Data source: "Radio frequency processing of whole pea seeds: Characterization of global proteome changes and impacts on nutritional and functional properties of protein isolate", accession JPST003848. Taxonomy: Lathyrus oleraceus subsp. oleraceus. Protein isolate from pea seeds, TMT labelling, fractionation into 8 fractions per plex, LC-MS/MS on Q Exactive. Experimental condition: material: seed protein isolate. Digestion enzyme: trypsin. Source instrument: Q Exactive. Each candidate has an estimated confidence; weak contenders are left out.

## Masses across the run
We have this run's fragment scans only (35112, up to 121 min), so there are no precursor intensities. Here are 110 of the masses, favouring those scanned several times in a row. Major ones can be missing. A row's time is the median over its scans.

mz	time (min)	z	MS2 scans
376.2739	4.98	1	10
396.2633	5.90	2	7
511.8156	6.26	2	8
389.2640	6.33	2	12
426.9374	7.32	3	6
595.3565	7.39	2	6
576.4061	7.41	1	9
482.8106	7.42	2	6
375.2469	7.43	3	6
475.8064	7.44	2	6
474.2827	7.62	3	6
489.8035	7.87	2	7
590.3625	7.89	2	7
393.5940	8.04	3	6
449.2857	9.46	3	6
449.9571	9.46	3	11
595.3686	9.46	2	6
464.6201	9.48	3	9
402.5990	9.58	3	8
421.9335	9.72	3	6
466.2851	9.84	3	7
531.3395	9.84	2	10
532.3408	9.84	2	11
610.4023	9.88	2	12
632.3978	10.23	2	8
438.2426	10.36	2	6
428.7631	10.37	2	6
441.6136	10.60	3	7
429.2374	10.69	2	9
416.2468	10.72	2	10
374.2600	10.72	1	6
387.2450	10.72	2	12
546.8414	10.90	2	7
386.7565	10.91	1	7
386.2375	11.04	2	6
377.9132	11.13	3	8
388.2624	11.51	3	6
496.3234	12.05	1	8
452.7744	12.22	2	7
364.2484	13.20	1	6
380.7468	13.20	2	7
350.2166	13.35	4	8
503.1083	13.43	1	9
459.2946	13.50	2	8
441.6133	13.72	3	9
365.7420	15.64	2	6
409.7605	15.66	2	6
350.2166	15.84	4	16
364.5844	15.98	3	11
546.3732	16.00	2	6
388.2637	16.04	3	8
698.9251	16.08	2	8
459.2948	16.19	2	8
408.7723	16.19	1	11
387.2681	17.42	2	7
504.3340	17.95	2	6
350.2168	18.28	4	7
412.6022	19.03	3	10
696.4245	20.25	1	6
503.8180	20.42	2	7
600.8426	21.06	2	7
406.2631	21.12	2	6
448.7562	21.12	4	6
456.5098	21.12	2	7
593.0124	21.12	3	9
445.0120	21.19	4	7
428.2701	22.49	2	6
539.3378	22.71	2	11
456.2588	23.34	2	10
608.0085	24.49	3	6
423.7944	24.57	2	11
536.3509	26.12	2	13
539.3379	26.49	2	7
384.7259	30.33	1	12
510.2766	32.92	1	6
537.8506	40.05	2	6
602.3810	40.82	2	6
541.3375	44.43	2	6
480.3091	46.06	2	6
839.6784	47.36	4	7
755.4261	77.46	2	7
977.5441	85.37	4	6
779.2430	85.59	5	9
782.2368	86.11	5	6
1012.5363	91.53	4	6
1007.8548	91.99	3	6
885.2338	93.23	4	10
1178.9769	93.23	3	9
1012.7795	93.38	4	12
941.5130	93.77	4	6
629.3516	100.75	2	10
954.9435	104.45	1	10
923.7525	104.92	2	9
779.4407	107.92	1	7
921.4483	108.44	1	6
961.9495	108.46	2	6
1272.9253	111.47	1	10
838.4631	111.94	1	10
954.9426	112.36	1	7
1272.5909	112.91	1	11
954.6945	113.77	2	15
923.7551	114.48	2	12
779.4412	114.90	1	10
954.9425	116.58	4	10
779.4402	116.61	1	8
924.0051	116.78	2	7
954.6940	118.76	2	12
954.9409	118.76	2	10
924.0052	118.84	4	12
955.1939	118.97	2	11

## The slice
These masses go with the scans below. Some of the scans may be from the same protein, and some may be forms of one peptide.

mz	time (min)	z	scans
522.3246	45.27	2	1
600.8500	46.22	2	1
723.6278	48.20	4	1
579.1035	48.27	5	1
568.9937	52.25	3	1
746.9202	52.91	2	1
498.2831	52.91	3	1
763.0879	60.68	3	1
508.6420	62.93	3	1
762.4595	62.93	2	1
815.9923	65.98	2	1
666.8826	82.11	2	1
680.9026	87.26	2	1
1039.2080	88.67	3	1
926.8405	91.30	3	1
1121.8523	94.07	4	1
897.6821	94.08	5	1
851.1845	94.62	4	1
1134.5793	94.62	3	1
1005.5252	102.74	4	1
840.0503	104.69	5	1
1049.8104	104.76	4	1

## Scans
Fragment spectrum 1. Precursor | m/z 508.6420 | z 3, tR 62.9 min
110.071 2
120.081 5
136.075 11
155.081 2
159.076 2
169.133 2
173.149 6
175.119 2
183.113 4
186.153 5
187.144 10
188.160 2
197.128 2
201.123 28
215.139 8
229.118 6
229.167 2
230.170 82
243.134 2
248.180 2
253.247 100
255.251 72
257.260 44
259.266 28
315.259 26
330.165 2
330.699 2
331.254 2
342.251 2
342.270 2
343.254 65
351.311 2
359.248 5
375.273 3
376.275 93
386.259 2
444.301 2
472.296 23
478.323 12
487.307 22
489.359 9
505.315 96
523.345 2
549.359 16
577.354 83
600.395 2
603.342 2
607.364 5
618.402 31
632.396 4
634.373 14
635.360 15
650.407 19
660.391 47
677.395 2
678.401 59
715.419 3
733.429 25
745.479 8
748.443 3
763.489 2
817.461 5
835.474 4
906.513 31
Peak labels: 376.28 is y1 | 505.32 is y2 | 618.40 is y3 | 733.43 is y4 | 343.25 is b1 | 577.35 is b3 | 678.40 is b4 | 906.51 is b6 | 359.25 is y1-NH3 | 487.31 is y2-H2O | 600.40 is y3-H2O | 715.42 is y4-H2O | 660.39 is b4-H2O | 315.26 is a1 | 478.32 is a2 | 549.36 is a3 | 650.41 is a4 | 187.14 is int(TI-CO) | 197.13 is int(TI-H2O) | 201.12 is int(ID-CO) | 215.14 is int(TI) | 229.12 is int(ID) | 243.13 is int(LE) | 330.17 is int(TID) | 136.08 is imm(Y) | 230.17 is intact tag
Interpretation: [+229.1629]-LYATIDLEK[+229.1629] (prob. 0.99)
Source protein: Phospholipase D (KIW84_077038, A0A9D5A072)

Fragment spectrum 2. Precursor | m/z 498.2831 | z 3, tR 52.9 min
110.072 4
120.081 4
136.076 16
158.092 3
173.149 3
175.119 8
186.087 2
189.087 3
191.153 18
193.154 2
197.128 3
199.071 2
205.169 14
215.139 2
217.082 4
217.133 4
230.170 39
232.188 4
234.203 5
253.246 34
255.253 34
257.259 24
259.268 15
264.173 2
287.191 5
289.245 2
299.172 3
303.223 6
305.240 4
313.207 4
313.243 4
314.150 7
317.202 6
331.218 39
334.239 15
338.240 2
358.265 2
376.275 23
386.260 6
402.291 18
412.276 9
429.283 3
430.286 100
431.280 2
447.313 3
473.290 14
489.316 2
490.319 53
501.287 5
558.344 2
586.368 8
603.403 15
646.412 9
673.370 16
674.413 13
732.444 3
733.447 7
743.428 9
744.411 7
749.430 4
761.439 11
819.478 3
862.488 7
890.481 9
Peak labels: 175.12 is y1 | 586.37 is y5 | 749.43 is y6 | 317.20 is b1 | 430.29 is b2 | 558.34 is b3 | 673.37 is b4 | 744.41 is b5 | 158.09 is y1-NH3 | 412.28 is b2-H2O | 402.29 is a2 | 299.17 is int(INA) | 136.08 is imm(Y) | 230.17 is intact tag
Interpretation: [+229.1629]-SIQDAYINAIR (prob. 0.99)
Source protein: Phospholipase D (KIW84_077038, A0A9D5A072)

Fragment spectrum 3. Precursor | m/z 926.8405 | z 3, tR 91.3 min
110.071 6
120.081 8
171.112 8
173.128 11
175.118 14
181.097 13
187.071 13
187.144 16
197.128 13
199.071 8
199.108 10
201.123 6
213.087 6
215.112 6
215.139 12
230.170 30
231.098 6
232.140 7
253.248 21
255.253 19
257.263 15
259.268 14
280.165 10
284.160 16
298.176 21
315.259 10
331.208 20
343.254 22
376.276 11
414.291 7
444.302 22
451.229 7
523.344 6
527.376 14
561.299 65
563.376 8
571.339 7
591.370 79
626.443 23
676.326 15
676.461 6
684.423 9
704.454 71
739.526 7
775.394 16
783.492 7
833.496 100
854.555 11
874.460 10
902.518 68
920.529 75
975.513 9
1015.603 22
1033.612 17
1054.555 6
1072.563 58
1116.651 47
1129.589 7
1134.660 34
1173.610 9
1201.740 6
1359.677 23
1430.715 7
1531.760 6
Peak labels: 175.12 is y1 | 232.14 is y2 | 331.21 is y3 | 561.30 is y5 | 676.33 is y6 | 775.39 is y7 | 874.46 is y8 | 975.51 is y9 | 1072.56 is y10 | 1173.61 is y11 | 1359.68 is y13 | 1430.72 is y14 | 1531.76 is y15 | 343.25 is b1 | 444.30 is b2 | 591.37 is b3 | 704.45 is b4 | 833.50 is b5 | 920.53 is b6 | 1033.61 is b7 | 1134.66 is b8 | 215.11 is y2-NH3 | 1054.56 is y10-H2O | 902.52 is b6-H2O | 1015.60 is b7-H2O | 1116.65 is b8-H2O | 315.26 is a1 | 563.38 is a3 | 676.46 is a4 | 171.11 is int(TP-CO) | 173.13 is int(SL-CO) | 181.10 is int(TP-H2O) | 187.07 is int(GE) | 187.14 is int(LT-CO) | 197.13 is int(LT-H2O) | 199.11 is int(TP) | 201.12 is int(SL) | 213.09 is int(ET-H2O) | 215.14 is int(LT) | 231.10 is int(ET) | 280.17 is int(PTV-H2O) | 298.18 is int(PTV) | 120.08 is imm(F) | 230.17 is intact tag
Interpretation: [+229.1629]-ITFIESLTLTAGETPTVVDTEVGR (prob. 0.99)
Source protein: Omega-amidase (KIW84_051227, A0A9D5ADB7)

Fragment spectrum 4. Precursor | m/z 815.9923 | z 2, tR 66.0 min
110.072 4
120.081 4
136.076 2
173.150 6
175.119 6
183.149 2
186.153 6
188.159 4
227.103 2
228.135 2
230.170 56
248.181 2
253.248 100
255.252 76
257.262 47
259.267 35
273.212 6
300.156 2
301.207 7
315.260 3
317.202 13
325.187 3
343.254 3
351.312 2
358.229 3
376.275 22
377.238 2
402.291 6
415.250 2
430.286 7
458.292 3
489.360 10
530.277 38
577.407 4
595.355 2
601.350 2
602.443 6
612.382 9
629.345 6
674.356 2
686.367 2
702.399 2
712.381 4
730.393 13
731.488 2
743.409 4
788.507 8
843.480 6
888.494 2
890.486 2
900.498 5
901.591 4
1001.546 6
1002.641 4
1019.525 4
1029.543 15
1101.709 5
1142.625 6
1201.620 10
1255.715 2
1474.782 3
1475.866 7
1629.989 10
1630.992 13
Peak labels: 376.28 is y1 | 489.36 is y2 | 602.44 is y3 | 731.49 is y4 | 788.51 is y5 | 901.59 is y6 | 1002.64 is y7 | 1101.71 is y8 | 301.21 is b1 | 358.23 is b2 | 415.25 is b3 | 530.28 is b4 | 629.35 is b5 | 730.39 is b6 | 843.48 is b7 | 900.50 is b8 | 1029.54 is b9 | 1142.63 is b10 | 1255.72 is b11 | 712.38 is b6-H2O | 273.21 is a1 | 601.35 is a5 | 702.40 is a6 | 1001.55 is a9 | 300.16 is int(LGE) | 230.17 is intact tag
Interpretation: [+229.1629]-AGGDVTLGELLK[+229.1629] (prob. 0.99)
Source protein: Phospholipase D (KIW84_077038, A0A9D5A072)

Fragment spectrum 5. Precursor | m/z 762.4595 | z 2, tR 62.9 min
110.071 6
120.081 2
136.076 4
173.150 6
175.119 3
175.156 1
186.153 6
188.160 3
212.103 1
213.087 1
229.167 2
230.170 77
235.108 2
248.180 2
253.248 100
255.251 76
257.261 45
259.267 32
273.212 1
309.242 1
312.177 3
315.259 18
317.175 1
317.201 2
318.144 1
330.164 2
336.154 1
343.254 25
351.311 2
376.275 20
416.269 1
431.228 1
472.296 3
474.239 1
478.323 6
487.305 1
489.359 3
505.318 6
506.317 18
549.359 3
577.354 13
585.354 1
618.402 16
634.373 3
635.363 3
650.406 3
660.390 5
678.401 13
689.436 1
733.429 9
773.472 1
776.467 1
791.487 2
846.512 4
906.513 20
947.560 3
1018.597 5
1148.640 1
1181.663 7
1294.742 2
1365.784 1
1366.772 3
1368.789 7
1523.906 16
Same neutral mass as scan 1, at another charge and at about the same time. The peaks in common include that scan's b1, b3, b4, b6, y1, y2, y3 and y4.
Peak labels: 376.28 is y1 | 505.32 is y2 | 618.40 is y3 | 733.43 is y4 | 846.51 is y5 | 947.56 is y6 | 1018.60 is y7 | 1181.66 is y8 | 343.25 is b1 | 506.32 is b2 | 577.35 is b3 | 678.40 is b4 | 791.49 is b5 | 906.51 is b6 | 1148.64 is b8 | 487.31 is y2-H2O | 660.39 is b4-H2O | 773.47 is b5-H2O | 315.26 is a1 | 478.32 is a2 | 549.36 is a3 | 650.41 is a4 | 1523.91 is parent | 318.14 is int(YAT-H2O) | 330.16 is int(TID) | 336.15 is int(YAT) | 136.08 is imm(Y) | 230.17 is intact tag
Interpretation: [+229.1629]-LYATIDLEK[+229.1629] (prob. 0.99)
Source protein: Phospholipase D (KIW84_077038, A0A9D5A072)

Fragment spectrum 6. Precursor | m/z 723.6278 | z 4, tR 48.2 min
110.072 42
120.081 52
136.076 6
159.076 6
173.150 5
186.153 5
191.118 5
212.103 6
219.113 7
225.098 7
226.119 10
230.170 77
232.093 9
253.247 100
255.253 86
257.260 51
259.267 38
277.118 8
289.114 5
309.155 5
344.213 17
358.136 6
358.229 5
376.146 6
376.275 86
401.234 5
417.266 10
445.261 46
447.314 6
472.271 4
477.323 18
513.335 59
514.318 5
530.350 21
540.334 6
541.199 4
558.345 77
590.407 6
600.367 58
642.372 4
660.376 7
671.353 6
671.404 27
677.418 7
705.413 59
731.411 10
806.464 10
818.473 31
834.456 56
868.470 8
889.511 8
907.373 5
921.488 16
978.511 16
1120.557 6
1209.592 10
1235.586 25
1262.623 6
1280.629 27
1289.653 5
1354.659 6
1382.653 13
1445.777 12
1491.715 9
Peak labels: 376.28 is y1 | 477.32 is y2 | 590.41 is y3 | 660.38 is b4 | 731.41 is b5 | 868.47 is b6 | 1120.56 is b8 | 1235.59 is b9 | 1382.65 is b10 | 358.23 is y5-NH3++ | 1354.66 is a10 | 226.12 is int(PGA) | 110.07 is imm(H) | 120.08 is imm(F) | 230.17 is intact tag
Interpretation: [+229.1629]-TLDTAHHDDFHQPNFPGAAITK[+229.1629] (prob. 0.90)
Source protein: Phospholipase D (KIW84_077038, A0A9D5A072)

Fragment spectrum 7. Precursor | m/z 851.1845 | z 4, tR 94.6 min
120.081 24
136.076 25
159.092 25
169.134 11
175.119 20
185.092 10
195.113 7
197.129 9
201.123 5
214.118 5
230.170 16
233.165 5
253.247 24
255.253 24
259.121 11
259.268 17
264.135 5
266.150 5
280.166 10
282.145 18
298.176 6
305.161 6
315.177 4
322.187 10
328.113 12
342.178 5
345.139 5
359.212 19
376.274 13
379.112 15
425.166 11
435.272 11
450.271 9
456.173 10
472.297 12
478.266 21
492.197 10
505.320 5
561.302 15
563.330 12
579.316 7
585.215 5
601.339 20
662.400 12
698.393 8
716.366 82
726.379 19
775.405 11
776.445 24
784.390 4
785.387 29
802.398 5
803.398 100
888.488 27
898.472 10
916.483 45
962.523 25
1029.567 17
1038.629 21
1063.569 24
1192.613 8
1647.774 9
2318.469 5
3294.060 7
Peak labels: 175.12 is y1 | 322.19 is y2 | 435.27 is y3 | 563.33 is y4 | 662.40 is y5 | 776.45 is y6 | 962.52 is y7 | 1063.57 is y8 | 1192.61 is y9 | 1647.77 is y13 | 359.21 is b1 | 472.30 is b2 | 601.34 is b3 | 716.37 is b4 | 803.40 is b5 | 916.48 is b6 | 1029.57 is b7 | 305.16 is y2-NH3 | 785.39 is b5-H2O | 898.47 is b6-H2O | 775.41 is a5 | 888.49 is a6 | 169.13 is int(PV-CO) | 185.09 is int(PS) | 195.11 is int(PP) | 197.13 is int(PV) | 201.12 is int(SI) | 214.12 is int(NV) | 264.14 is int(PPS-H2O) | 280.17 is int(PVT-H2O) | 282.15 is int(PPS) | 298.18 is int(PVT) | 328.11 is int(PDD) | 342.18 is int(NVQ) | 456.17 is int(PDDQ) | 478.27 is int(PPSPV) | 579.32 is int(PPSPVT) | 585.22 is int(PDDQE) | 120.08 is imm(F) | 159.09 is imm(W) | 230.17 is intact tag
Interpretation: [+229.1629]-ELEDSIIPPSPVTFPDDQETWNVQLFR (prob. 0.99)
Source protein: Phospholipase D (KIW84_077038, A0A9D5A072)

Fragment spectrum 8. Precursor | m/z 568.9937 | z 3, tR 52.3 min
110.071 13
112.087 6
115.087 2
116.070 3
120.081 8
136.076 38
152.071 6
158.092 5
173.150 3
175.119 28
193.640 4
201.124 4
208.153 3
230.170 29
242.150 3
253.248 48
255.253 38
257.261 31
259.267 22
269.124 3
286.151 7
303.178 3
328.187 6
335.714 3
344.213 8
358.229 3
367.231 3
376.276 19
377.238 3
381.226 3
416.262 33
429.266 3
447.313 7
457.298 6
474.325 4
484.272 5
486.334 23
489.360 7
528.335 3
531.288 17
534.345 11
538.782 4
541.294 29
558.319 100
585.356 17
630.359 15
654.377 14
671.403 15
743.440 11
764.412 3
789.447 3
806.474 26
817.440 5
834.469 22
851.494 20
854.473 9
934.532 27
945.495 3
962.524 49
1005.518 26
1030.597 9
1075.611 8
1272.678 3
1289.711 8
Peak labels: 175.12 is y1 | 303.18 is y2 | 416.26 is y3 | 531.29 is y4 | 630.36 is y5 | 743.44 is y6 | 193.64 is b1++ | 558.32 is b3 | 671.40 is b4 | 834.47 is b5 | 962.52 is b6 | 1075.61 is b7 | 1289.71 is b9 | 158.09 is y1-NH3 | 286.15 is y2-NH3 | 854.47 is y7-NH3 | 541.29 is b3-NH3 | 654.38 is b4-NH3 | 817.44 is b5-NH3 | 945.50 is b6-NH3 | 1272.68 is b9-NH3 | 806.47 is a5 | 934.53 is a6 | 242.15 is int(QL) | 328.19 is int(LVD) | 112.09 is imm(R-NH3) | 136.08 is imm(Y) | 230.17 is intact tag
Interpretation: [+229.1629]-RGDLYQLVDLQR (prob. 0.99)
Source protein: Omega-amidase (KIW84_051227, A0A9D5ADB7)

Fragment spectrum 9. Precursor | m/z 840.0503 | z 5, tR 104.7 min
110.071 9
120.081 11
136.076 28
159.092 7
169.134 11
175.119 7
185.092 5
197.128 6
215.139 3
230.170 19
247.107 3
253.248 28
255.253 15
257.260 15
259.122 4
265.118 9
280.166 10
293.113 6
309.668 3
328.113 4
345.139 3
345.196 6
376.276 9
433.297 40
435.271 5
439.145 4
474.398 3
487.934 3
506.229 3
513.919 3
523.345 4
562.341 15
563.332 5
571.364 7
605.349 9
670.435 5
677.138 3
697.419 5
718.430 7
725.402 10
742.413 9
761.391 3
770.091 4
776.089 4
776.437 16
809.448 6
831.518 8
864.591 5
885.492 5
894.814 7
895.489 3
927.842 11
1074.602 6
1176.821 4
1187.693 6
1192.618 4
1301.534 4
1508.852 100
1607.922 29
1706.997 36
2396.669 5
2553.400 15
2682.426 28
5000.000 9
Peak labels: 175.12 is y1 | 435.27 is y3 | 563.33 is y4 | 776.44 is y6 | 1192.62 is y9 | 345.20 is b1 | 571.36 is b3 | 670.44 is b4 | 697.42 is b10++ | 1508.85 is b11 | 1607.92 is b12 | 1707.00 is b13 | 328.11 is int(PDD) | 120.08 is imm(F) | 159.09 is imm(W) | 230.17 is intact tag
Interpretation: [+229.1629]-DLLVPLRDLEDVVITPSPVTFPDDQETWNVQLFR (prob. 0.90)
Source protein: a variant or close relative of Phospholipase D (KIW84_077038, A0A9D5A072)

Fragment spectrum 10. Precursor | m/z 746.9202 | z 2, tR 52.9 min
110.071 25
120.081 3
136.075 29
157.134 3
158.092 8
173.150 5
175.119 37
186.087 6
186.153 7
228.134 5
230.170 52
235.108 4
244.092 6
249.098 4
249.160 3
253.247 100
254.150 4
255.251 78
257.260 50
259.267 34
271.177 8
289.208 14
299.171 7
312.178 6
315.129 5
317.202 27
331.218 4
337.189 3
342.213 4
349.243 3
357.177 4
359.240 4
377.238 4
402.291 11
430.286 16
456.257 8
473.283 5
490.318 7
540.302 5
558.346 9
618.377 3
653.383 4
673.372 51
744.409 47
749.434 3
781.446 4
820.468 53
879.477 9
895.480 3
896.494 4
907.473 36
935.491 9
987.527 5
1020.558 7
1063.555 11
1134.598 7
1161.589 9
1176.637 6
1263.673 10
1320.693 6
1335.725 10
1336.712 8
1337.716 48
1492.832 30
Same neutral mass as scan 2, in a different charge state and at about the same time. Recurring here: that scan's b1, b2, b3, b4, b5, y1 and y6.
Peak labels: 175.12 is y1 | 359.24 is y3 | 473.28 is y4 | 749.43 is y6 | 820.47 is y7 | 935.49 is y8 | 1063.56 is y9 | 1176.64 is y10 | 317.20 is b1 | 430.29 is b2 | 558.35 is b3 | 673.37 is b4 | 744.41 is b5 | 907.47 is b6 | 1020.56 is b7 | 1134.60 is b8 | 158.09 is y1-NH3 | 271.18 is y2-NH3 | 342.21 is y3-NH3 | 456.26 is y4-NH3 | 289.21 is a1 | 402.29 is a2 | 879.48 is a6 | 1492.83 is parent | 186.09 is int(NA) | 228.13 is int(IN) | 235.11 is int(AY) | 244.09 is int(QD) | 299.17 is int(INA) | 315.13 is int(QDA) | 357.18 is int(IQD) | 136.08 is imm(Y) | 230.17 is intact tag
Interpretation: [+229.1629]-SIQDAYINAIR (prob. 0.99)
Source protein: Phospholipase D (KIW84_077038, A0A9D5A072)

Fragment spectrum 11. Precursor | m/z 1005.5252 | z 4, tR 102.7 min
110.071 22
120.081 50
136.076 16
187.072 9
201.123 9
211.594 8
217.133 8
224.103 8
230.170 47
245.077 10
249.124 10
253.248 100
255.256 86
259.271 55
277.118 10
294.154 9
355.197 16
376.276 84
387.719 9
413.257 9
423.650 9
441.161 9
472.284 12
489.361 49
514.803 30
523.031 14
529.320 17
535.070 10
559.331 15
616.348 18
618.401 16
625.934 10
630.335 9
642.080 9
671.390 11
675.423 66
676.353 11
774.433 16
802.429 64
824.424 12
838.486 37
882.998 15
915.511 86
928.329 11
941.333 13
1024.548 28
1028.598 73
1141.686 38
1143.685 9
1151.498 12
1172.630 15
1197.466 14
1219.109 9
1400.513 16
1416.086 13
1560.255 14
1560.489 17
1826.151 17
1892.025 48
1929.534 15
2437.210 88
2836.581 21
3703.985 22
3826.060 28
Peak labels: 376.28 is y1 | 489.36 is y2 | 618.40 is y3 | 675.42 is y4 | 838.49 is y5 | 1024.55 is y7 | 559.33 is b3 | 616.35 is b4 | 802.43 is b5 | 915.51 is b6 | 1028.60 is b7 | 1141.69 is b8 | 2437.21 is b20 | 1219.11 is b20++ | 774.43 is a5 | 187.07 is int(EG) | 201.12 is int(VT) | 294.15 is int(GVH) | 413.26 is int(WII) | 110.07 is imm(H) | 120.08 is imm(F) | 136.08 is imm(Y) | 230.17 is intact tag
Interpretation: [+229.1629]-SIEGWIILVTGVHEEAQDDDLLNAFGEYGEIK[+229.1629] (prob. 0.90)
Source protein: RNA-binding protein 8A (KIW84_025460, A0A9D4YJ97)

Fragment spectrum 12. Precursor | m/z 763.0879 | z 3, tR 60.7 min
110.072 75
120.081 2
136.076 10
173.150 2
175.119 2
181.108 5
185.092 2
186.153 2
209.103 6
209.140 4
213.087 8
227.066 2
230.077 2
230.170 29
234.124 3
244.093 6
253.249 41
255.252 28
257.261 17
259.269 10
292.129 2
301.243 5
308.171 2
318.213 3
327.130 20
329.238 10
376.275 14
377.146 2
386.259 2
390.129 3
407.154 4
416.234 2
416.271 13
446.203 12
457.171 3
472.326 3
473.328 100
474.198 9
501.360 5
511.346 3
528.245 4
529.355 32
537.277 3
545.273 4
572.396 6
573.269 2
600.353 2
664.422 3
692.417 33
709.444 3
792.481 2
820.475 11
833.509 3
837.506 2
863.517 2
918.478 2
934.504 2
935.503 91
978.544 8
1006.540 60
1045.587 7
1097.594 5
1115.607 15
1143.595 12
Peak labels: 376.28 is y1 | 473.33 is y2 | 572.40 is y3 | 833.51 is y5 | 1045.59 is y7 | 329.24 is b1 | 416.27 is b2 | 529.36 is b3 | 692.42 is b4 | 820.48 is b5 | 935.50 is b6 | 1006.54 is b7 | 1143.60 is b8 | 511.35 is b3-H2O | 918.48 is b6-NH3 | 301.24 is a1 | 501.36 is a3 | 664.42 is a4 | 792.48 is a5 | 978.54 is a7 | 1115.61 is a8 | 181.11 is int(AH-CO) | 185.09 is int(PD-CO) | 209.10 is int(AH) | 213.09 is int(PD) | 230.08 is int(DN) | 244.09 is int(QD) | 292.13 is int(YQ) | 308.17 is int(AHV) | 327.13 is int(PDN) | 377.15 is int(DNF) | 407.15 is int(YQD) | 474.20 is int(PDNF) | 573.27 is int(PDNFV) | 110.07 is imm(H) | 120.08 is imm(F) | 136.08 is imm(Y) | 230.17 is intact tag
Interpretation: [+229.1629]-VSLYQDAHVPDNFVPK[+229.1629] (prob. 0.99)
Source protein: Phospholipase D (KIW84_077038, A0A9D5A072)

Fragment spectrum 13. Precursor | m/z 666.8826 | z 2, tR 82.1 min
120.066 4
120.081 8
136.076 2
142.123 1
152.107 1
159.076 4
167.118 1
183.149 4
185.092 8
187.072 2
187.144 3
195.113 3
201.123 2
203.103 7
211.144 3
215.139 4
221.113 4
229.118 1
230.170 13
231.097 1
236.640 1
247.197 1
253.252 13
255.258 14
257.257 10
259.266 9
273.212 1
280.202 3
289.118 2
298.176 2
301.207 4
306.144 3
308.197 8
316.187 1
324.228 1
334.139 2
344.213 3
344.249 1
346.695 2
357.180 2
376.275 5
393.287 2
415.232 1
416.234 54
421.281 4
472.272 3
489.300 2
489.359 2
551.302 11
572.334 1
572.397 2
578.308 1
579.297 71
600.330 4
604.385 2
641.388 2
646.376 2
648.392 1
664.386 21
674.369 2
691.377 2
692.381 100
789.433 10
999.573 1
Peak labels: 120.07 is y1 | 221.11 is y2 | 641.39 is y6 | 301.21 is b1 | 416.23 is b2 | 579.30 is b3 | 692.38 is b4 | 789.43 is b5 | 999.57 is b7 | 203.10 is y2-H2O | 316.19 is y3-H2O | 674.37 is b4-H2O | 273.21 is a1 | 551.30 is a3 | 664.39 is a4 | 167.12 is int(PP-CO) | 183.15 is int(LP-CO) | 187.14 is int(LT-CO) | 195.11 is int(PP) | 211.14 is int(LP) | 215.14 is int(LT) | 308.20 is int(LPP) | 324.23 is int(PIL) | 421.28 is int(LPPI) | 136.08 is imm(Y) | 230.17 is intact tag
Interpretation: [+229.1629]-ADYLPPILTT (prob. 0.99)
Source protein: Phospholipase D (KIW84_077038, A0A9D5A072)

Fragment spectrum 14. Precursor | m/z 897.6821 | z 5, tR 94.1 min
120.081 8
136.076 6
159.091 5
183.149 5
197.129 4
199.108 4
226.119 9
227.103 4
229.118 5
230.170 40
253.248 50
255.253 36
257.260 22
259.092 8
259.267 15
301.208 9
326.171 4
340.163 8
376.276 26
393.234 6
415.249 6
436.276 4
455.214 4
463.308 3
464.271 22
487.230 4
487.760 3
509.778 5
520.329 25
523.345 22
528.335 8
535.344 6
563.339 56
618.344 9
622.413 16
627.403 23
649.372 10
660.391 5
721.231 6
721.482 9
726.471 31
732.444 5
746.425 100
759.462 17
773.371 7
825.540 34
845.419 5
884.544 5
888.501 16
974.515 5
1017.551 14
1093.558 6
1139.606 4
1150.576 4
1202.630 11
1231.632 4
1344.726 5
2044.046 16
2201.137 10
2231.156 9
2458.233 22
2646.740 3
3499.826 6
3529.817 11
Peak labels: 376.28 is y1 | 463.31 is y2 | 520.33 is y3 | 649.37 is y4 | 746.43 is y5 | 301.21 is b1 | 464.27 is b2 | 563.34 is b3 | 660.39 is b4 | 759.46 is b5 | 888.50 is b6 | 1017.55 is b7 | 1344.73 is b10 | 2044.05 is b16 | 2458.23 is b19 | 436.28 is a2 | 535.34 is a3 | 197.13 is int(VP) | 199.11 is int(PE-CO) | 227.10 is int(PE) | 229.12 is int(VE) | 259.09 is int(EE) | 326.17 is int(PVE) | 455.21 is int(PVEE) | 136.08 is imm(Y) | 159.09 is imm(W) | 230.17 is intact tag
Interpretation: [+229.1629]-AYVPVEEVLDGEEIDRWVEILDEEK[+229.1629]NPIPEGSK[+229.1629] (prob. 0.90)
Source protein: Phospholipase D (KIW84_077038, A0A9D5A072)

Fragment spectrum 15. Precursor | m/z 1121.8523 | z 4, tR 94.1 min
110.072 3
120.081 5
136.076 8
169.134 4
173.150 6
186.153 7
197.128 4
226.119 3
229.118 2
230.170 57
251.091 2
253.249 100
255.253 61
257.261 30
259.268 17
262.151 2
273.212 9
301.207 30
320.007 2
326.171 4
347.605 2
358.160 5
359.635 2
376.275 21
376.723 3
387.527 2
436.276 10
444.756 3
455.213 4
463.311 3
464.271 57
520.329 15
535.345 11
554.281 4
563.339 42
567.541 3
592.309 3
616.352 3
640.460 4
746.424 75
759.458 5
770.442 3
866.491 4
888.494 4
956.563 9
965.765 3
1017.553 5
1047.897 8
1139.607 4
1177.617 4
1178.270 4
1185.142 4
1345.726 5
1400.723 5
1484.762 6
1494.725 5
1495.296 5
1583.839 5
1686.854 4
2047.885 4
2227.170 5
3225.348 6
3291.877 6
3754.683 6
Same neutral mass as scan 14, at another charge and at about the same time. Shared peaks include that scan's b2, b3, b5, b7, y1, y2, y3 and y5.
Peak labels: 376.28 is y1 | 463.31 is y2 | 520.33 is y3 | 746.42 is y5 | 956.56 is y7 | 866.49 is y18+++ | 301.21 is b1 | 464.27 is b2 | 563.34 is b3 | 759.46 is b5 | 1017.55 is b7 | 770.44 is y10-NH3++ | 273.21 is a1 | 436.28 is a2 | 535.35 is a3 | 169.13 is int(VP-CO) | 197.13 is int(VP) | 229.12 is int(VE) | 326.17 is int(PVE) | 358.16 is int(VEE) | 455.21 is int(PVEE) | 554.28 is int(PVEEV) | 616.35 is int(EEK[+229.1629]) | 136.08 is imm(Y) | 230.17 is intact tag
Interpretation: [+229.1629]-AYVPVEEVLDGEEIDRWVEILDEEK[+229.1629]NPIPEGSK[+229.1629] (prob. 0.90)
Source protein: Phospholipase D (KIW84_077038, A0A9D5A072)

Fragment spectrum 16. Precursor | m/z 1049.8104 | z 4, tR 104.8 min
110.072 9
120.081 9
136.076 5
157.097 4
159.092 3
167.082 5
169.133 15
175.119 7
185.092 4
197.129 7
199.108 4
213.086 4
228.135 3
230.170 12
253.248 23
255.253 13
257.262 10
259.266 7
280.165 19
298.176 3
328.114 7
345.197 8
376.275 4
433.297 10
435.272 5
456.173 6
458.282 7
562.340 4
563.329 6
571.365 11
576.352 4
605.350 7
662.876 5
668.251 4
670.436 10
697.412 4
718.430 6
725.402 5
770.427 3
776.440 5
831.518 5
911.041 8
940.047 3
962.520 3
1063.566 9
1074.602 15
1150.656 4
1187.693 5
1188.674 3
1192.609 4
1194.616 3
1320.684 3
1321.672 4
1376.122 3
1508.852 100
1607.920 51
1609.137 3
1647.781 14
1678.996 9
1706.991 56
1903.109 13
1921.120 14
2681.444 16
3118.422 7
The same neutral mass as scan 9, in a different charge state and at about the same time. The peaks in common include that scan's b11, b12, b13, y1, y3, y4, y6 and y9.
Peak labels: 175.12 is y1 | 435.27 is y3 | 563.33 is y4 | 776.44 is y6 | 962.52 is y7 | 1063.57 is y8 | 1192.61 is y9 | 1647.78 is y13 | 345.20 is b1 | 458.28 is b2 | 571.37 is b3 | 670.44 is b4 | 576.35 is b8++ | 697.41 is b10++ | 1508.85 is b11 | 1607.92 is b12 | 1706.99 is b13 | 1921.12 is b15 | 1903.11 is b15-H2O | 1679.00 is a13 | 157.10 is int(PS-CO) | 167.08 is int(PS-H2O) | 169.13 is int(VP-CO) | 185.09 is int(PS) | 197.13 is int(VP) | 199.11 is int(TP) | 213.09 is int(PD) | 228.14 is int(VQ) | 280.17 is int(PVT-H2O) | 298.18 is int(PVT) | 328.11 is int(PDD) | 456.17 is int(PDDQ) | 120.08 is imm(F) | 159.09 is imm(W) | 230.17 is intact tag
Interpretation: [+229.1629]-DLLVPLRDLEDVVITPSPVTFPDDQETWNVQLFR (prob. 0.99)
Source protein: a variant or close relative of Phospholipase D (KIW84_077038, A0A9D5A072)

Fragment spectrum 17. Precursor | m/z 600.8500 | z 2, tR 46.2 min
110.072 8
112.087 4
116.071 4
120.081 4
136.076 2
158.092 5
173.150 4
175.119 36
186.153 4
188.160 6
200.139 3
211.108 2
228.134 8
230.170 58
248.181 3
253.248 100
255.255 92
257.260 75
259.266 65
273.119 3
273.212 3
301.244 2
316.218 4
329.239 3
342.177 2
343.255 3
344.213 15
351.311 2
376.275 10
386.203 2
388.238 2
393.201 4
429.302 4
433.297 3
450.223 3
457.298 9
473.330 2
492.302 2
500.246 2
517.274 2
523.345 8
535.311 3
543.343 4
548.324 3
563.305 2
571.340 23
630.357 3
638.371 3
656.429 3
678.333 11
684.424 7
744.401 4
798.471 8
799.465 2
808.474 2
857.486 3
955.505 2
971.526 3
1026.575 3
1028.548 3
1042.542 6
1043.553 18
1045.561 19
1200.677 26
Peak labels: 175.12 is y1 | 517.27 is y4 | 630.36 is y5 | 744.40 is y6 | 857.49 is y7 | 344.21 is b1 | 457.30 is b2 | 571.34 is b3 | 684.42 is b4 | 798.47 is b5 | 1026.58 is b7 | 158.09 is y1-NH3 | 273.12 is y2-NH3 | 386.20 is y3-NH3 | 500.25 is y4-NH3 | 316.22 is a1 | 429.30 is a2 | 543.34 is a3 | 656.43 is a4 | 112.09 is imm(R-NH3) | 230.17 is intact tag
Interpretation: [+229.1629]-NLNLNLDR (prob. 0.99)
Source protein: RNA-binding protein 8A (KIW84_025460, A0A9D4YJ97)

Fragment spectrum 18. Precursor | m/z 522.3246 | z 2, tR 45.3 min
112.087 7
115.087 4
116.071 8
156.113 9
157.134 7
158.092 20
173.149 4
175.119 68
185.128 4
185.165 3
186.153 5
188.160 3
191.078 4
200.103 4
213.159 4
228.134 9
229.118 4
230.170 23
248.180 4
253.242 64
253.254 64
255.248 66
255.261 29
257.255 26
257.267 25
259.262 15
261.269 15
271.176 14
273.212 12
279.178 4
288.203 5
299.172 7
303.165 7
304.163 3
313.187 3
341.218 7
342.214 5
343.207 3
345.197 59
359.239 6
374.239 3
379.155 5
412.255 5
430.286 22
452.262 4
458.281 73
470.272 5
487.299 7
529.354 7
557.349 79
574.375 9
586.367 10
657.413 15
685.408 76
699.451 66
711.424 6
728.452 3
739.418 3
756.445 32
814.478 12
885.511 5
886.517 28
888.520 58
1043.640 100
Peak labels: 175.12 is y1 | 288.20 is y2 | 359.24 is y3 | 487.30 is y4 | 586.37 is y5 | 699.45 is y6 | 345.20 is b1 | 458.28 is b2 | 557.35 is b3 | 685.41 is b4 | 756.45 is b5 | 158.09 is y1-NH3 | 271.18 is y2-NH3 | 342.21 is y3-NH3 | 470.27 is y4-NH3 | 739.42 is b5-NH3 | 430.29 is a2 | 529.35 is a3 | 657.41 is a4 | 728.45 is a5 | 1043.64 is parent | 157.13 is int(AL-CO) | 185.13 is int(AL) | 185.17 is int(IV-CO) | 200.10 is int(QA) | 213.16 is int(IV) | 228.13 is int(VQ) | 299.17 is int(VQA) | 313.19 is int(QAL) | 341.22 is int(IVQ) | 412.26 is int(IVQA) | 112.09 is imm(R-NH3) | 230.17 is intact tag
Interpretation: [+229.1629]-DIVQALR (prob. 0.99)
Source protein: Phospholipase D (KIW84_077038, A0A9D5A072)

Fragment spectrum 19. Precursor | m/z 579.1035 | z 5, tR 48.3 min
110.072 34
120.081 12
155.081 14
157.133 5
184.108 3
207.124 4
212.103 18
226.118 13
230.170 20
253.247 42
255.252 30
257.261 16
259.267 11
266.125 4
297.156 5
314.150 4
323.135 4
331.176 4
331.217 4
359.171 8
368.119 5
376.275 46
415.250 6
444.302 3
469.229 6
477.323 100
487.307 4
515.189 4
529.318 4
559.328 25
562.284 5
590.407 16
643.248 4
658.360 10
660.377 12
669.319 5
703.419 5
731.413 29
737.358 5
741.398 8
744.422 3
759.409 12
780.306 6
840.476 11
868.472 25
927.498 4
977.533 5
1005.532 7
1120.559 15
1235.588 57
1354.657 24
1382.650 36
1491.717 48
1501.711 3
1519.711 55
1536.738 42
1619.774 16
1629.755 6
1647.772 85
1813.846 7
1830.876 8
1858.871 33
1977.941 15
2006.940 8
Same neutral mass as scan 6, in a different charge state and at about the same time. Recurring here: that scan's b5, b6, b8, b9, b10, y1, y2 and y3.
Peak labels: 376.28 is y1 | 477.32 is y2 | 590.41 is y3 | 331.22 is b1 | 444.30 is b2 | 559.33 is b3 | 660.38 is b4 | 731.41 is b5 | 868.47 is b6 | 1005.53 is b7 | 1120.56 is b8 | 1235.59 is b9 | 1382.65 is b10 | 1519.71 is b11 | 1647.77 is b12 | 1858.87 is b14 | 669.32 is b15+++ | 1501.71 is b11-H2O | 1629.76 is b12-H2O | 703.42 is a5 | 840.48 is a6 | 977.53 is a7 | 1354.66 is a10 | 1491.72 is a11 | 1619.77 is a12 | 1830.88 is a14 | 155.08 is int(PG) | 184.11 is int(PN-CO) | 212.10 is int(PN) | 226.12 is int(QP) | 266.13 is int(HQ) | 297.16 is int(PGAA) | 359.17 is int(PNF) | 368.12 is int(HDD) | 515.19 is int(HDDF) | 110.07 is imm(H) | 120.08 is imm(F) | 230.17 is intact tag
Interpretation: [+229.1629]-TLDTAHHDDFHQPNFPGAAITK[+229.1629] (prob. 0.99)
Source protein: Phospholipase D (KIW84_077038, A0A9D5A072)

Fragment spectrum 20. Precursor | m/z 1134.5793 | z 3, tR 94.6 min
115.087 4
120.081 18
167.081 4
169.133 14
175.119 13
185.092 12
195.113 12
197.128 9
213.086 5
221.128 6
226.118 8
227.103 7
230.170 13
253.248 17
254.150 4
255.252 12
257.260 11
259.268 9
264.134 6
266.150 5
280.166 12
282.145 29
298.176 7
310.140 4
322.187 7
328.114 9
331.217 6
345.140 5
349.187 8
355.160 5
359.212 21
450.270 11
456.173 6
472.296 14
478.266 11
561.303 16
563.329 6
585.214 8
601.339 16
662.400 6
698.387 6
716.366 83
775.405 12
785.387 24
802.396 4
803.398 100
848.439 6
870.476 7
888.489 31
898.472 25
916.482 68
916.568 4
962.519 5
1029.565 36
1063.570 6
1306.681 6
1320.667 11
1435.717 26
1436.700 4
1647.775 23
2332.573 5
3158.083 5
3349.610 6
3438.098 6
The same neutral mass as scan 7, in a different charge state and at about the same time. Recurring here: that scan's b7, y1, y2, y4, y5, y7, y8 and y13.
Peak labels: 175.12 is y1 | 322.19 is y2 | 563.33 is y4 | 662.40 is y5 | 962.52 is y7 | 1063.57 is y8 | 1320.67 is y10 | 1647.78 is y13 | 359.21 is b1 | 472.30 is b2 | 601.34 is b3 | 716.37 is b4 | 803.40 is b5 | 916.48 is b6 | 1029.57 is b7 | 785.39 is b5-H2O | 898.47 is b6-H2O | 331.22 is a1 | 775.41 is a5 | 888.49 is a6 | 167.08 is int(PS-H2O) | 169.13 is int(PV-CO) | 185.09 is int(PS) | 195.11 is int(PP) | 197.13 is int(PV) | 213.09 is int(PD) | 264.13 is int(PPS-H2O) | 280.17 is int(PVT-H2O) | 282.15 is int(PPS) | 298.18 is int(PVT) | 328.11 is int(PDD) | 456.17 is int(PDDQ) | 478.27 is int(PPSPV) | 585.21 is int(PDDQE) | 120.08 is imm(F) | 230.17 is intact tag
Interpretation: [+229.1629]-ELEDSIIPPSPVTFPDDQETWNVQLFR (prob. 0.99)
Source protein: Phospholipase D (KIW84_077038, A0A9D5A072)

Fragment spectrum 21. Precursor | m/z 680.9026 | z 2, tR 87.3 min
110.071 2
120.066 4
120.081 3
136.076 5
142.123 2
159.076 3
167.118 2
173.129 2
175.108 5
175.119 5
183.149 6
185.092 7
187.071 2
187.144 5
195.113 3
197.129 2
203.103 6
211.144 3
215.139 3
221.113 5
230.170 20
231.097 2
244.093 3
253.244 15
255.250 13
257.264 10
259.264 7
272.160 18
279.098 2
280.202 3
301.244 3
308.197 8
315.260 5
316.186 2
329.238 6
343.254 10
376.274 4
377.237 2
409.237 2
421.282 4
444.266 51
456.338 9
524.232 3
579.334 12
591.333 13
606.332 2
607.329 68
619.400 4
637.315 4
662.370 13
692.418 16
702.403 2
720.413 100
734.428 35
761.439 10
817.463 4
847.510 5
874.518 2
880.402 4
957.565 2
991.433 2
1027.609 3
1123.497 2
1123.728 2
Peak labels: 120.07 is y1 | 221.11 is y2 | 329.24 is b1 | 444.27 is b2 | 607.33 is b3 | 720.41 is b4 | 817.46 is b5 | 1027.61 is b7 | 203.10 is y2-H2O | 316.19 is y3-H2O | 702.40 is b4-H2O | 301.24 is a1 | 579.33 is a3 | 692.42 is a4 | 167.12 is int(PP-CO) | 183.15 is int(LP-CO) | 187.14 is int(LT-CO) | 195.11 is int(PP) | 197.13 is int(LT-H2O) | 211.14 is int(LP) | 215.14 is int(LT) | 279.10 is int(DY) | 308.20 is int(LPP) | 421.28 is int(LPPI) | 136.08 is imm(Y) | 230.17 is intact tag
Interpretation: [+229.1629]-VDYLPPILTT (prob. 0.99)
Source protein: a variant or close relative of Phospholipase D (KIW84_077038, A0A9D5A072)

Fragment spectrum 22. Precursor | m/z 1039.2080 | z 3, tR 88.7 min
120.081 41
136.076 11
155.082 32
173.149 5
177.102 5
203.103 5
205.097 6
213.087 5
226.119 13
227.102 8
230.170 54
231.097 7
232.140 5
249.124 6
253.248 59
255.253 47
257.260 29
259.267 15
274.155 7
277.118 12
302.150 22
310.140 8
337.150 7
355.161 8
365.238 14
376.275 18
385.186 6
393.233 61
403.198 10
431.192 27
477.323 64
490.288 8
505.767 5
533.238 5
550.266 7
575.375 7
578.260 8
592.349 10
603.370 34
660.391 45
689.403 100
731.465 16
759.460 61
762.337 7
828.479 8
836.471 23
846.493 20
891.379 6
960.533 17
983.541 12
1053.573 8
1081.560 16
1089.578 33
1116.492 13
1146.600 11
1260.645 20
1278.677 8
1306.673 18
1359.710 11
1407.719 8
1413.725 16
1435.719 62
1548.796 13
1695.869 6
Peak labels: 376.28 is y1 | 477.32 is y2 | 592.35 is y3 | 689.40 is y4 | 836.47 is y5 | 983.54 is y6 | 1413.73 is y10 | 393.23 is b1 | 490.29 is b2 | 603.37 is b3 | 660.39 is b4 | 759.46 is b5 | 846.49 is b6 | 960.53 is b7 | 1089.58 is b8 | 1146.60 is b9 | 1260.65 is b10 | 1359.71 is b11 | 828.48 is b6-H2O | 365.24 is a1 | 575.38 is a3 | 731.47 is a5 | 155.08 is int(PG) | 177.10 is int(GF-CO) | 203.10 is int(TE-CO) | 205.10 is int(GF) | 213.09 is int(PD) | 231.10 is int(TE) | 249.12 is int(FE-CO) | 277.12 is int(FE) | 302.15 is int(PGF) | 431.19 is int(PGFE) | 578.26 is int(PGFEF) | 120.08 is imm(F) | 136.08 is imm(Y) | 230.17 is intact tag
Interpretation: [+229.1629]-YPIGVSNEGNVTELPGFEFFPDTK[+229.1629] (prob. 0.99)
Source protein: a variant or close relative of Phospholipase D (KIW84_077038, A0A9D5A072)

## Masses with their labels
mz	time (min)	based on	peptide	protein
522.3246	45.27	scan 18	[+229.1629]-DIVQALR	Phospholipase D (A0A9D5A072)
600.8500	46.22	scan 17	[+229.1629]-NLNLNLDR	RNA-binding protein 8A (A0A9D4YJ97)
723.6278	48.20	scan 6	[+229.1629]-TLDTAHHDDFHQPNFPGAAITK[+229.1629]	Phospholipase D (A0A9D5A072)
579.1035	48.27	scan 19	[+229.1629]-TLDTAHHDDFHQPNFPGAAITK[+229.1629]	Phospholipase D (A0A9D5A072)
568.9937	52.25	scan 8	[+229.1629]-RGDLYQLVDLQR	Omega-amidase (A0A9D5ADB7)
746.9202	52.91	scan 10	[+229.1629]-SIQDAYINAIR	Phospholipase D (A0A9D5A072)
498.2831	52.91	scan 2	[+229.1629]-SIQDAYINAIR	Phospholipase D (A0A9D5A072)
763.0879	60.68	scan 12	[+229.1629]-VSLYQDAHVPDNFVPK[+229.1629]	Phospholipase D (A0A9D5A072)
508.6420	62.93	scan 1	[+229.1629]-LYATIDLEK[+229.1629]	Phospholipase D (A0A9D5A072)
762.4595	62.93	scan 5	[+229.1629]-LYATIDLEK[+229.1629]	Phospholipase D (A0A9D5A072)
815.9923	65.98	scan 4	[+229.1629]-AGGDVTLGELLK[+229.1629]	Phospholipase D (A0A9D5A072)
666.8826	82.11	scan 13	[+229.1629]-ADYLPPILTT	Phospholipase D (A0A9D5A072)
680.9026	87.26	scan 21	[+229.1629]-VDYLPPILTT	a variant or close relative of Phospholipase D (A0A9D5A072)
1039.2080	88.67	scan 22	[+229.1629]-YPIGVSNEGNVTELPGFEFFPDTK[+229.1629]	a variant or close relative of Phospholipase D (A0A9D5A072)
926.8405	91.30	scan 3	[+229.1629]-ITFIESLTLTAGETPTVVDTEVGR	Omega-amidase (A0A9D5ADB7)
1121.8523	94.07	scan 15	[+229.1629]-AYVPVEEVLDGEEIDRWVEILDEEK[+229.1629]NPIPEGSK[+229.1629]	Phospholipase D (A0A9D5A072)
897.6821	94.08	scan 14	[+229.1629]-AYVPVEEVLDGEEIDRWVEILDEEK[+229.1629]NPIPEGSK[+229.1629]	Phospholipase D (A0A9D5A072)
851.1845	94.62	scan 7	[+229.1629]-ELEDSIIPPSPVTFPDDQETWNVQLFR	Phospholipase D (A0A9D5A072)
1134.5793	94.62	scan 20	[+229.1629]-ELEDSIIPPSPVTFPDDQETWNVQLFR	Phospholipase D (A0A9D5A072)
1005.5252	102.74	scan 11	[+229.1629]-SIEGWIILVTGVHEEAQDDDLLNAFGEYGEIK[+229.1629]	RNA-binding protein 8A (A0A9D4YJ97)
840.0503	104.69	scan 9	[+229.1629]-DLLVPLRDLEDVVITPSPVTFPDDQETWNVQLFR	a variant or close relative of Phospholipase D (A0A9D5A072)
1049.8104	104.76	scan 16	[+229.1629]-DLLVPLRDLEDVVITPSPVTFPDDQETWNVQLFR	a variant or close relative of Phospholipase D (A0A9D5A072)

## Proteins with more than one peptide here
- Scans 1, 2, 4, 5, 6, 7, 9, 10, 12, 13, 14, 15, 16, 18, 19, 20, 21 and 22: 12 peptides of Phospholipase D (KIW84_077038, A0A9D5A072) or of its close relatives.
- Scans 3 and 8: 2 peptides of Omega-amidase (KIW84_051227, A0A9D5ADB7). These scans cover residues 202-225 and 343-354 of its 358 residues.
- Scans 11 and 17: 2 peptides of RNA-binding protein 8A (KIW84_025460, A0A9D4YJ97). These scans cover residues 138-177 of its 241 residues.